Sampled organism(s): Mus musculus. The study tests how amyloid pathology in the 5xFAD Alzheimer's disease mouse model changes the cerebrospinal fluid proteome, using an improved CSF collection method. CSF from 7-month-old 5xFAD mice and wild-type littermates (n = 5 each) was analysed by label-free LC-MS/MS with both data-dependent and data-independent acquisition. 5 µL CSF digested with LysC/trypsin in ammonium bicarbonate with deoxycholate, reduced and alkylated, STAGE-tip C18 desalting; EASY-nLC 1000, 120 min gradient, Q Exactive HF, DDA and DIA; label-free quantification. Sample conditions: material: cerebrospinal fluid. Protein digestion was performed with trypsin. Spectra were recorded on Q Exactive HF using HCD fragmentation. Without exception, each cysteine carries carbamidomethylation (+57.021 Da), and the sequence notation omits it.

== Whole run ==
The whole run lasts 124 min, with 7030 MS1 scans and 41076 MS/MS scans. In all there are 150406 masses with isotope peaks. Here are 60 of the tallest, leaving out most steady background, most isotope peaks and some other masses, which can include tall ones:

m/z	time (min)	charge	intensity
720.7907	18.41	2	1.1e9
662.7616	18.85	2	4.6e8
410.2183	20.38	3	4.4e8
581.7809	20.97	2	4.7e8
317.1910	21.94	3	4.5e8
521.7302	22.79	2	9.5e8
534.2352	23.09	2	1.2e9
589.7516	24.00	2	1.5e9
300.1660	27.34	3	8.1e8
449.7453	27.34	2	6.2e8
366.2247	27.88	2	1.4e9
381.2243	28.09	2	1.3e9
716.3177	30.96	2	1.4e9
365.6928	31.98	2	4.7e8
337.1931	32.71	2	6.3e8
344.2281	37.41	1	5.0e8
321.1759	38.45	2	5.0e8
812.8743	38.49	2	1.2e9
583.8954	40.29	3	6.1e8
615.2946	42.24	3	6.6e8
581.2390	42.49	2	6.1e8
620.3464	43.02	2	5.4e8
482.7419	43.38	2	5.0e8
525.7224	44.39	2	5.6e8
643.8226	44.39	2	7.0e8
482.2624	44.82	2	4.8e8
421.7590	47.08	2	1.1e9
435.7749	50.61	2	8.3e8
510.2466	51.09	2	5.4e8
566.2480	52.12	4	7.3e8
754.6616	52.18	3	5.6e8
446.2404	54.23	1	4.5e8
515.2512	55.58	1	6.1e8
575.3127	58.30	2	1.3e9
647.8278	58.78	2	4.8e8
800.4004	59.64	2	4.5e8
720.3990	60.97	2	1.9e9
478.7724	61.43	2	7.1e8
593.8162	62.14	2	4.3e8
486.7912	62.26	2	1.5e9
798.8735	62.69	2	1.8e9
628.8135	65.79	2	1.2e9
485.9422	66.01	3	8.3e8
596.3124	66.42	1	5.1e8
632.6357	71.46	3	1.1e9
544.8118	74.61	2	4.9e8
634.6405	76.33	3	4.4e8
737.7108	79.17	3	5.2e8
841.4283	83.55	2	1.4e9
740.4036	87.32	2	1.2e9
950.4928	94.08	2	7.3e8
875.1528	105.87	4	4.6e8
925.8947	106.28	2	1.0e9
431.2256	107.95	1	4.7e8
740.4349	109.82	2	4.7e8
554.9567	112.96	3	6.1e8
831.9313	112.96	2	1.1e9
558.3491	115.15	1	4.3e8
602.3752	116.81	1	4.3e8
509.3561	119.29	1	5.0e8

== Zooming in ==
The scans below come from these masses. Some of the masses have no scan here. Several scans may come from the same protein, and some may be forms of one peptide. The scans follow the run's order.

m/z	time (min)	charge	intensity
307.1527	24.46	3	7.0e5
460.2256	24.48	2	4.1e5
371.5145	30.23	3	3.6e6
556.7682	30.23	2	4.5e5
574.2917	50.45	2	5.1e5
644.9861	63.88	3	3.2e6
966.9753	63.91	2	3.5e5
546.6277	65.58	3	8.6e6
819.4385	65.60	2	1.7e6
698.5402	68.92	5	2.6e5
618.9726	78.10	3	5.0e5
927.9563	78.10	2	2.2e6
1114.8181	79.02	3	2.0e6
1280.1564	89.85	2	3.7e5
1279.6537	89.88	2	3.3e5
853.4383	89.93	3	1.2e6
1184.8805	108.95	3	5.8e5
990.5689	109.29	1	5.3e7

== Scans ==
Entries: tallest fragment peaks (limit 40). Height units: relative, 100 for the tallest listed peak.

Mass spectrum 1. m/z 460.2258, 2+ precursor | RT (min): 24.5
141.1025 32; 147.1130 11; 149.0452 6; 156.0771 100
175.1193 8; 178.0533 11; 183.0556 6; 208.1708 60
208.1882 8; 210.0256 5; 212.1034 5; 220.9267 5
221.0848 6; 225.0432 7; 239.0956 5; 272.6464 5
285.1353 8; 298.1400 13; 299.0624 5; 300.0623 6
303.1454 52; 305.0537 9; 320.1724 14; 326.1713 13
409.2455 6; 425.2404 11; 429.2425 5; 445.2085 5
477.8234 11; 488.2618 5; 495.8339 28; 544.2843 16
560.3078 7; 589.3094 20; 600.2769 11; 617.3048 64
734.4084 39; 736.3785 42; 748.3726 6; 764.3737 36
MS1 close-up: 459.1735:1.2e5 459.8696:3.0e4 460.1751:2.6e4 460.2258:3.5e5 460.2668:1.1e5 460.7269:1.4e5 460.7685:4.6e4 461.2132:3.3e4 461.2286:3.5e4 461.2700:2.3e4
Fragment annotation: {"y1 +H": 156.0771, "y2 +F": 303.1454, "y5 +PAE": 600.2769, "b2 +YR": 320.1724, "b4 +PA": 488.2618, "b5 +E": 617.3048, "b6 +F": 764.3737, "y2-H2O": 285.1353, "a5": 589.3094, "a6": 736.3785, "PAE internal": 298.1400, "PAEF internal": 445.2085}
Proposed peptide: YRPAEFH
Match confidence: 0.90
Alternatives: n/a
Source protein: Calsyntenin-1 (Clstn1, Q9EPL2)

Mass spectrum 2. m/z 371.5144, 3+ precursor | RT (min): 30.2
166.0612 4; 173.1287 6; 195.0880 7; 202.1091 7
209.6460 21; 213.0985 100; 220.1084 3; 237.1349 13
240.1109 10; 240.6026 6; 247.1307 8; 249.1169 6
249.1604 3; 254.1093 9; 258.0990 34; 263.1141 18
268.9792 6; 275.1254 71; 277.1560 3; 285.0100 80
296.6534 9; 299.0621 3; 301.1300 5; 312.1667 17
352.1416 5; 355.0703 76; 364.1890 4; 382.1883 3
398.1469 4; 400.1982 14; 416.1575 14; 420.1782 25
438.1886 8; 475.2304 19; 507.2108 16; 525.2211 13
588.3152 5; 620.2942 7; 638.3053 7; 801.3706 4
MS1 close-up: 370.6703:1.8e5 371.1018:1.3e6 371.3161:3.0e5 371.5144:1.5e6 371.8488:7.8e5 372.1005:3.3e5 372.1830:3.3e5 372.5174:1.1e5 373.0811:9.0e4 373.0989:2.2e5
Fragment annotation: {"y2 +HG": 213.0985, "y3 +V": 312.1667, "y4 +Y": 475.2304, "y5 +L": 588.3152, "b2 +HH": 275.1254, "b3 +Y": 438.1886, "b4 +S": 525.2211, "b4^2": 263.1141, "b5 +L": 638.3053, "b6 +Y": 801.3706, "y2-H2O": 195.0880, "b3-H2O": 420.1782, "b4-H2O": 507.2108, "b4-H2O^2": 254.1093, "b5-H2O": 620.2942, "a2": 247.1307, "VH internal": 237.1349, "LY-CO internal": 249.1604, "LY internal": 277.1560, "HY internal": 301.1300, "YSL internal": 364.1890, "YVH internal": 400.1982}
Proposed peptide: HHYSLYVHG
Match confidence: 0.99
Alternatives: n/a
Source protein: Calsyntenin-1 (Clstn1, Q9EPL2)

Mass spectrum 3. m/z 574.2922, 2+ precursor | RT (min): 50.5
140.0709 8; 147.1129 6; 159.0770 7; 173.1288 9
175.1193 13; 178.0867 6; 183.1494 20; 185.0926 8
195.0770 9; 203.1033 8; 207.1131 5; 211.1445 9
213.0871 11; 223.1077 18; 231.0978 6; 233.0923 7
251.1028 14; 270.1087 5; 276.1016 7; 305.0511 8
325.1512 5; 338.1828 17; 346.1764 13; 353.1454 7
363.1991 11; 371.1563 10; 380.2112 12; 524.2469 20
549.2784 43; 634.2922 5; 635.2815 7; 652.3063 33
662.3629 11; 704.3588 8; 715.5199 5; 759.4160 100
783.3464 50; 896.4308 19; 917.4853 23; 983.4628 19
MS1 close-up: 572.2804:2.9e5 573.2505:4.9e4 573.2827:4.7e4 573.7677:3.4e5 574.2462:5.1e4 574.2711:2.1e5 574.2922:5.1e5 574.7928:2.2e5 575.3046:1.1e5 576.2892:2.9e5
Fragment annotation: {"y1 +R": 175.1193, "y3 +TS": 363.1991, "y4 +W": 549.2784, "y5 +I": 662.3629, "y6 +P": 759.4160, "y6^2": 380.2112, "y8 +GT": 917.4853, "b2 +ET": 231.0978, "y3-NH3": 346.1764, "b2-H2O": 213.0871, "b3-H2O": 270.1087, "b4-H2O": 371.1563, "a2": 203.1033, "TG internal": 159.0770, "PI-CO internal": 183.1494, "PI internal": 211.1445}
Proposed peptide: ETGTPIWTSR
Match confidence: 0.99
Alternatives: n/a
Source protein: Seizure 6-like protein (Sez6l, Q6P1D5)
Apparently also in the isolation window: YSIMQGEYR/2 at m/z 573.77, with b2 251.1028, y2 338.1828, y4 524.2469, y5 652.3063, y6 783.3464, y7 896.4308, y8 983.4628

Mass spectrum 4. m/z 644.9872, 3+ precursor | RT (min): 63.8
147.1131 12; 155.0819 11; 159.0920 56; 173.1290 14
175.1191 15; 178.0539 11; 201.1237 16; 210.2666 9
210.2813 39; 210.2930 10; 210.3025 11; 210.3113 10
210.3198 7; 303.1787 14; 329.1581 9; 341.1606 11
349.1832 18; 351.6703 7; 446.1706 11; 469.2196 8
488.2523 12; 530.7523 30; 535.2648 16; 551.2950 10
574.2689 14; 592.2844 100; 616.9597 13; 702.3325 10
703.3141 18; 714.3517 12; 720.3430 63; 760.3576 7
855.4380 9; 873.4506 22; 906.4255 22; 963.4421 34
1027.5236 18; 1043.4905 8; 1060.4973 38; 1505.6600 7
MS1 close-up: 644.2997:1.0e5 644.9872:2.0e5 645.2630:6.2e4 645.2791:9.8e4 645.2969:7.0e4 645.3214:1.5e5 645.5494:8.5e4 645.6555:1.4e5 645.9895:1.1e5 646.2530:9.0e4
Fragment annotation: {"y1 +R": 175.1191, "y3 +SS": 349.1832, "y4 +W": 535.2648, "y5 +G": 592.2844, "y6 +Q": 720.3430, "y7 +W": 906.4255, "y8 +G": 963.4421, "y9 +P": 1060.4973, "y9^2": 530.7523, "y10^2 +S": 574.2689, "y13 +PTC": 1505.6600, "b2 +IS": 201.1237, "b8": 873.4506, "b10 +PG": 1027.5236, "y6-H2O": 702.3325, "y6-NH3": 703.3141, "y6-H2O^2": 351.6703, "b8-H2O": 855.4380, "a2": 173.1290, "PG internal": 155.0819, "PGW internal": 341.1606, "PTCS internal": 446.1706, "PGWQ internal": 469.2196, "Imm-W": 159.0920}
Proposed peptide: ISVKPTCSPGWQGWSSR
Match confidence: 0.99
Alternatives: n/a
Source protein: Calsyntenin-1 (Clstn1, Q9EPL2)

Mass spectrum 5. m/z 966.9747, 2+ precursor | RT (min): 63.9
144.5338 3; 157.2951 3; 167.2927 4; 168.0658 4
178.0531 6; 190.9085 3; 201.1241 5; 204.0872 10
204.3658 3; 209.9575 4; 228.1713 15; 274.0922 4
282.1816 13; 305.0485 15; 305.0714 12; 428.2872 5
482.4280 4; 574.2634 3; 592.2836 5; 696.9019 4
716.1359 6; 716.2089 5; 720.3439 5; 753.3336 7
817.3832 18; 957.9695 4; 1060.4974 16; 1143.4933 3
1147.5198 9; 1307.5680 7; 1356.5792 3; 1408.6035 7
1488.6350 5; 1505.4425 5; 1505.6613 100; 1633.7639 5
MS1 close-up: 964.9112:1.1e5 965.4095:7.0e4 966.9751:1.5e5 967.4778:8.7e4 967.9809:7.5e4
The same neutral mass as scan 4, in a different charge state and at about the same time. The peaks in common include that scan's b2, y5, y6, y9, y10^2 and y13.
Fragment annotation: {"y5": 592.2836, "y6 +Q": 720.3439, "y9 +PGW": 1060.4974, "y10 +S": 1147.5198, "y10^2": 574.2634, "y11 +C": 1307.5680, "y12 +T": 1408.6035, "y13 +P": 1505.6613, "y13^2": 753.3336, "y14 +K": 1633.7639, "y14^2": 817.3832, "b2 +IS": 201.1241, "b4 +VK": 428.2872, "y13-NH3": 1488.6350, "b3-H2O": 282.1816, "precursor-H2O^2": 957.9695, "VK internal": 228.1713}
Proposed peptide: ISVKPTCSPGWQGWSSR
Match confidence: 0.99
Alternatives: n/a
Source protein: Calsyntenin-1 (Clstn1, Q9EPL2)

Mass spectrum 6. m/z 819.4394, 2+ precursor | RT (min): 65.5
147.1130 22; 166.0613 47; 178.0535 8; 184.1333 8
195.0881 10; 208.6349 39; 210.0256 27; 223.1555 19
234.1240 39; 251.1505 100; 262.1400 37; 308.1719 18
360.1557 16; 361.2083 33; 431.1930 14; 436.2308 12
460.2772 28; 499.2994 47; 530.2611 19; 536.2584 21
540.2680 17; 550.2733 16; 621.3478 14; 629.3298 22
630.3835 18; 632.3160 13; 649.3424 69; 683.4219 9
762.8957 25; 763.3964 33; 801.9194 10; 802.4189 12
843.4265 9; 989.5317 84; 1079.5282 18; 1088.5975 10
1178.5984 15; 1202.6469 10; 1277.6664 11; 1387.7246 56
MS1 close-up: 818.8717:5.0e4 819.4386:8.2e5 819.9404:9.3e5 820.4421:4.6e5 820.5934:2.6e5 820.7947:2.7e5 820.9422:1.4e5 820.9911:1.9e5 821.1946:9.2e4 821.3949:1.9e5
Fragment annotation: {"y1 +K": 147.1130, "y2 +D": 262.1400, "y3 +V": 361.2083, "y4 +V": 460.2772, "y6 +AV": 630.3835, "y9 +PFD": 989.5317, "y10 +V": 1088.5975, "y11 +N": 1202.6469, "y13 +GQ": 1387.7246, "y14^2 +H": 762.8957, "b2 +IH": 251.1505, "b3 +G": 308.1719, "b4 +Q": 436.2308, "b5 +N": 550.2733, "b6 +V": 649.3424, "b10": 1079.5282, "b10^2": 540.2680, "b11 +V": 1178.5984, "b12 +V": 1277.6664, "b6-NH3": 632.3160, "a2": 223.1555, "a6": 621.3478, "HG internal": 195.0881, "PFD internal": 360.1557, "PFDA internal": 431.1930, "PFDAV internal": 530.2611, "PFDAVV internal": 629.3298, "y14^2 13C": 763.3964}
Proposed peptide: IHGQNVPFDAVVVDK
Match confidence: 0.99
Alternatives: n/a
Source protein: Calsyntenin-1 (Clstn1, Q9EPL2)

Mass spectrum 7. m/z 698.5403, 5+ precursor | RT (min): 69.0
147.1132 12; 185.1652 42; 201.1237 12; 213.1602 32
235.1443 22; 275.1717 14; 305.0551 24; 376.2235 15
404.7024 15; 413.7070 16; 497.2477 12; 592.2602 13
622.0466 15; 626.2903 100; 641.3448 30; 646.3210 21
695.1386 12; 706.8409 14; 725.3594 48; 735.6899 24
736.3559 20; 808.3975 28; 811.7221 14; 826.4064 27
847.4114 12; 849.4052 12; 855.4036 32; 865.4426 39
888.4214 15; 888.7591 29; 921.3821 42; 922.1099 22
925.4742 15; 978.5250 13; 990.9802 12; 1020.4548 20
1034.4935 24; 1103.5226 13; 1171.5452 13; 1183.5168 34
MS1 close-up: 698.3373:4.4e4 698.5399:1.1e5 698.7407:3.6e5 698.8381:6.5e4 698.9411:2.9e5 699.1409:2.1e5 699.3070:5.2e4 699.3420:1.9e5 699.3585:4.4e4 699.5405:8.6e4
Fragment annotation: {"y1 +K": 147.1132, "y3 +GA": 275.1717, "y8": 865.4426, "y9 +L": 978.5250, "y12^2 +HCH": 706.8409, "y18^2": 990.9802, "y19^2 +S": 1034.4935, "y20^3 +H": 735.6899, "y22^3 +DL": 811.7221, "y23^3 +M": 855.4036, "y24^3 +V": 888.4214, "y25^3 +T": 922.1099, "b5": 497.2477, "b6 +E": 626.2903, "b7 +V": 725.3594, "b8 +T": 826.4064, "b8^2": 413.7070, "b9 +V": 925.4742, "b11 +MD": 1171.5452, "y2-NH3": 201.1237, "b8-H2O": 808.3975, "b8-H2O^2": 404.7024, "precursor-NH3^5": 695.1386, "y24^3 13C": 888.7591}
Proposed peptide: RPDAGEVTVMDLHSGGVAHFHCHLGYELQGAK
Match confidence: 0.90
Alternatives: n/a
Source protein: Seizure 6-like protein (Sez6l, Q6P1D5)

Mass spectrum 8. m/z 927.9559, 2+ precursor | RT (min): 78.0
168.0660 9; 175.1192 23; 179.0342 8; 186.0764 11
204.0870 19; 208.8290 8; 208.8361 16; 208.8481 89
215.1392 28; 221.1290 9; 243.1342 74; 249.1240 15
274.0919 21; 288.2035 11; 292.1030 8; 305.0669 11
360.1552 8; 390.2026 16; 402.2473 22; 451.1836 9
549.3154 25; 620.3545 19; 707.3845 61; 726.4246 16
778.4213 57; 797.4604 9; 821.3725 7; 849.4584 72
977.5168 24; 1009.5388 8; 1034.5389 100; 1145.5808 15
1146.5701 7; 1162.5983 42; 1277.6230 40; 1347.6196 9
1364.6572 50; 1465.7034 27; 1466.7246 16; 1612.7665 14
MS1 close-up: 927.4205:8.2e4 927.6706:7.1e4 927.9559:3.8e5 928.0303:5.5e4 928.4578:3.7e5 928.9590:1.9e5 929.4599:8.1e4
Fragment annotation: {"y1 +R": 175.1192, "y2 +I": 288.2035, "y3 +N": 402.2473, "y4 +F": 549.3154, "y5 +A": 620.3545, "y6 +S": 707.3845, "y7 +A": 778.4213, "y8 +A": 849.4584, "y9 +Q": 977.5168, "y10 +G": 1034.5389, "y11 +Q": 1162.5983, "y12 +D": 1277.6230, "y13 +S": 1364.6572, "y14 +T": 1465.7034, "y15 +F": 1612.7665, "b2 +IE": 243.1342, "b3 +F": 390.2026, "b7": 821.3725, "y11-NH3": 1145.5808, "y13-NH3": 1347.6196, "a2": 215.1392, "FT-CO internal": 221.1290, "FT internal": 249.1240, "FTSD internal": 451.1836}
Proposed peptide: IEFTSDQGQAASAFNIR
Match confidence: 0.99
Alternatives: n/a
Source protein: Seizure 6-like protein (Sez6l, Q6P1D5)

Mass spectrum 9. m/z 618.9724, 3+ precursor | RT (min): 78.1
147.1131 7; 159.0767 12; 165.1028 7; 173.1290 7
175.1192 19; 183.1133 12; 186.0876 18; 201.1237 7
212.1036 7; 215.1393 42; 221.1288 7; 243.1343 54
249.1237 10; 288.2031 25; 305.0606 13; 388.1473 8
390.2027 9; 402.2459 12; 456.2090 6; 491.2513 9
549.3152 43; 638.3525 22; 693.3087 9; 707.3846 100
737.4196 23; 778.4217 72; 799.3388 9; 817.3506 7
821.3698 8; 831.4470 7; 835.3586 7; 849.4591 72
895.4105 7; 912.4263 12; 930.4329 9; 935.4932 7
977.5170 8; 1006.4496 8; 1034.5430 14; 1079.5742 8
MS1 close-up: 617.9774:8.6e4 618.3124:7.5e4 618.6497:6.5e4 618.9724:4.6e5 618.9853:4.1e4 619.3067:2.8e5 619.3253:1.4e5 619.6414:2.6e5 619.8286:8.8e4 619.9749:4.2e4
Same neutral mass as scan 8, at another charge and at about the same time. Recurring here: that scan's y2, y3, y4, y6, y7, y8, y9 and y10.
Fragment annotation: {"y1 +R": 175.1192, "y2 +I": 288.2031, "y3 +N": 402.2459, "y4 +F": 549.3152, "y6 +SA": 707.3846, "y7 +A": 778.4217, "y8 +A": 849.4591, "y9 +Q": 977.5170, "y10 +G": 1034.5430, "b2 +IE": 243.1343, "b3 +F": 390.2027, "b4 +T": 491.2513, "b6 +SD": 693.3087, "b7 +Q": 821.3698, "b9 +GQ": 1006.4496, "y8-H2O": 831.4470, "a2": 215.1393, "QG internal": 186.0876, "FT-CO internal": 221.1288, "FT internal": 249.1237}
Proposed peptide: IEFTSDQGQAASAFNIR
Match confidence: 0.99
Alternatives: n/a
Source protein: Seizure 6-like protein (Sez6l, Q6P1D5)
Apparently also in the isolation window: SADNLVSGFSLK/2 at m/z 619.33, with y1 147.1131, b2 159.0767, b4 388.1473, y6 638.3525, y7 737.4196, y10 1079.5742

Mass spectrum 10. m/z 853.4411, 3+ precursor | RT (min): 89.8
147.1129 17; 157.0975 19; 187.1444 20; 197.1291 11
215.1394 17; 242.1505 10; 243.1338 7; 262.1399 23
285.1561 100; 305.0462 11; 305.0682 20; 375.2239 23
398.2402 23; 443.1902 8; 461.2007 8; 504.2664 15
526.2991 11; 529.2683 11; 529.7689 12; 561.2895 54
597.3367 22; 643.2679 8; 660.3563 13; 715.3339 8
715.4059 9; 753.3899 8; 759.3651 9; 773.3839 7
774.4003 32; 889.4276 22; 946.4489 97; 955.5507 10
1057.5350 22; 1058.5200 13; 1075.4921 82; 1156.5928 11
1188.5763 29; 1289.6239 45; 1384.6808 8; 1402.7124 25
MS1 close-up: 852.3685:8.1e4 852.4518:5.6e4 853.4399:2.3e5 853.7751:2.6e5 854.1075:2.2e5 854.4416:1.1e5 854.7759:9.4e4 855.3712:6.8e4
Fragment annotation: {"y1 +K": 147.1129, "y2 +D": 262.1399, "y3 +L": 375.2239, "y4 +E": 504.2664, "y5 +G": 561.2895, "y6 +V": 660.3563, "y7 +N": 774.4003, "y8 +D": 889.4276, "y9 +G": 946.4489, "y10 +E": 1075.4921, "y11 +L": 1188.5763, "y12 +T": 1289.6239, "y13 +L": 1402.7124, "b2 +GV": 157.0975, "b3 +Q": 285.1561, "b4 +I": 398.2402, "b5 +Q": 526.2991, "b6 +A": 597.3367, "b11": 1057.5350, "b12 +V": 1156.5928, "b8-H2O": 753.3899, "LT-CO internal": 187.1444, "LT-H2O internal": 197.1291, "LT internal": 215.1394, "QI internal": 242.1505, "LE internal": 243.1338}
Proposed peptide: GVQIQASSSQAVLTLEGDNVGELDK
Match confidence: 0.99
Alternatives: n/a
Source protein: Calsyntenin-1 (Clstn1, Q9EPL2)

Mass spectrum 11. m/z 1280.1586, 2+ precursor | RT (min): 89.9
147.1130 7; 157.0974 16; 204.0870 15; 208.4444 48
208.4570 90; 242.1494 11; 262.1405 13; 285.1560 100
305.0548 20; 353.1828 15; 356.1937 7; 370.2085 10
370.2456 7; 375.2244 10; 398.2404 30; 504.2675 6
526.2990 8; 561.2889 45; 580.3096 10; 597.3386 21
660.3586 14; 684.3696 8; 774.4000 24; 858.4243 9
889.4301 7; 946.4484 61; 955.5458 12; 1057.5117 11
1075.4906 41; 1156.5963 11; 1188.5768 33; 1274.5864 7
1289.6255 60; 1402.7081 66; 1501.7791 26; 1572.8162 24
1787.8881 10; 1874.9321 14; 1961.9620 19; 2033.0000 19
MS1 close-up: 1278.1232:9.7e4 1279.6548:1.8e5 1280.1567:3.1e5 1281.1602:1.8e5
Fragment annotation: {"y1 +K": 147.1130, "y2 +D": 262.1405, "y3 +L": 375.2244, "y4 +E": 504.2675, "y5 +G": 561.2889, "y6 +V": 660.3586, "y7 +N": 774.4000, "y8 +D": 889.4301, "y9 +G": 946.4484, "y10 +E": 1075.4906, "y11 +L": 1188.5768, "y12 +T": 1289.6255, "y13 +L": 1402.7081, "y14 +V": 1501.7791, "y15 +A": 1572.8162, "y18 +SSQ": 1874.9321, "y19 +S": 1961.9620, "y20 +A": 2033.0000, "b2 +GV": 157.0974, "b3 +Q": 285.1560, "b4 +I": 398.2404, "b5 +Q": 526.2990, "b6 +A": 597.3386, "b7 +S": 684.3696, "b12": 1156.5963, "b6-NH3": 580.3096, "a4": 370.2456, "QI internal": 242.1494, "QIQ internal": 370.2085}
Proposed peptide: GVQIQASSSQAVLTLEGDNVGELDK at M+1
Match confidence: 0.99
Alternatives: n/a
Source protein: Calsyntenin-1 (Clstn1, Q9EPL2)

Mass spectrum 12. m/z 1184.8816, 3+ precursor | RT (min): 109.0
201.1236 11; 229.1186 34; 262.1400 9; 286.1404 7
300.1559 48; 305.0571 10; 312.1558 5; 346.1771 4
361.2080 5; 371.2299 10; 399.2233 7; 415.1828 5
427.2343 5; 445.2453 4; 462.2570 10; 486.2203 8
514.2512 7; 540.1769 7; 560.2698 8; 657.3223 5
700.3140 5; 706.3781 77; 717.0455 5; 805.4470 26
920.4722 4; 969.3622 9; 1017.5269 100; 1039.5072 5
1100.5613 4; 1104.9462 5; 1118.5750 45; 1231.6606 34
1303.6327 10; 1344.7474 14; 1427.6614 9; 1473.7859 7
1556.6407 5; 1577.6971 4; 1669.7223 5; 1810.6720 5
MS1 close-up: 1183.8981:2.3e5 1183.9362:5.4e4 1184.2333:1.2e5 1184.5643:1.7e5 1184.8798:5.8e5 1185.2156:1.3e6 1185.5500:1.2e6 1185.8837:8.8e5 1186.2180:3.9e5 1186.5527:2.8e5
Fragment annotation: {"y2 +DK": 262.1400, "y3 +V": 361.2080, "y4 +T": 462.2570, "y6 +PF": 706.3781, "y7 +V": 805.4470, "y8 +D": 920.4722, "y9 +P": 1017.5269, "y10 +T": 1118.5750, "y11 +L": 1231.6606, "y12 +I": 1344.7474, "y13 +E": 1473.7859, "y27^2": 1577.6971, "b2 +VE": 229.1186, "b3 +A": 300.1559, "b4 +V": 399.2233, "b5 +D": 514.2512, "b9": 969.3622, "b14": 1556.6407, "b15 +I": 1669.7223, "y10-H2O": 1100.5613, "a2": 201.1236, "a4": 371.2299, "AVD internal": 286.1404, "PDV internal": 312.1558, "PFT internal": 346.1771, "EAVD internal": 415.1828, "VPFT internal": 445.2453, "CSYE internal": 540.1769, "PFTVD internal": 560.2698, "PDVPFT internal": 657.3223}
Proposed peptide: VEAVDADCSPQFSQICSYEILTPDVPFTVDK and a sodium ion in place of a proton (+21.982 Da), position not fixed by the fragments
Match confidence: 0.90
Alternatives: n/a
Source protein: Calsyntenin-1 (Clstn1, Q9EPL2)

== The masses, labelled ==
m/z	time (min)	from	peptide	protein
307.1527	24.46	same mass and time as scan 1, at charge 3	YRPAEFH	Clstn1
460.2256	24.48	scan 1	YRPAEFH	Clstn1
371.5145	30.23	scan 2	HHYSLYVHG	Clstn1
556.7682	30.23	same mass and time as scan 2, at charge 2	HHYSLYVHG	Clstn1
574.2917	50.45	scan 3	ETGTPIWTSR	Sez6l
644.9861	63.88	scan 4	ISVKPTCSPGWQGWSSR	Clstn1
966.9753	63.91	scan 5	ISVKPTCSPGWQGWSSR	Clstn1
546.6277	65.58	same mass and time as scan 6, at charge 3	IHGQNVPFDAVVVDK	Clstn1
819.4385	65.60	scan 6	IHGQNVPFDAVVVDK	Clstn1
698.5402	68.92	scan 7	RPDAGEVTVMDLHSGGVAHFHCHLGYELQGAK	Sez6l
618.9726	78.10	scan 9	IEFTSDQGQAASAFNIR	Sez6l
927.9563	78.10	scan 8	IEFTSDQGQAASAFNIR	Sez6l
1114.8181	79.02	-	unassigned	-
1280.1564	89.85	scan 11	GVQIQASSSQAVLTLEGDNVGELDK at M+1	Clstn1
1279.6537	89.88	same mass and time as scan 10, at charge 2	GVQIQASSSQAVLTLEGDNVGELDK	Clstn1
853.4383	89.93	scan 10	GVQIQASSSQAVLTLEGDNVGELDK	Clstn1
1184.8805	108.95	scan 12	VEAVDADCSPQFSQICSYEILTPDVPFTVDK + a sodium ion in place of a proton (+21.982 Da) (site open)	Clstn1
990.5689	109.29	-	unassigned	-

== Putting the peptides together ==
- Scans 1, 2, 4, 5, 6, 10, 11 and 12: 6 peptides of Calsyntenin-1 (Clstn1, Q9EPL2). These scans cover residues 89-103, 185-215, 255-271, 416-424, 441-447 and 576-600 of its 979 residues.
- Scans 3, 7, 8 and 9: 3 peptides of Seizure 6-like protein (Sez6l, Q6P1D5). These scans cover residues 338-369, 482-498 and 792-801 of its 963 residues.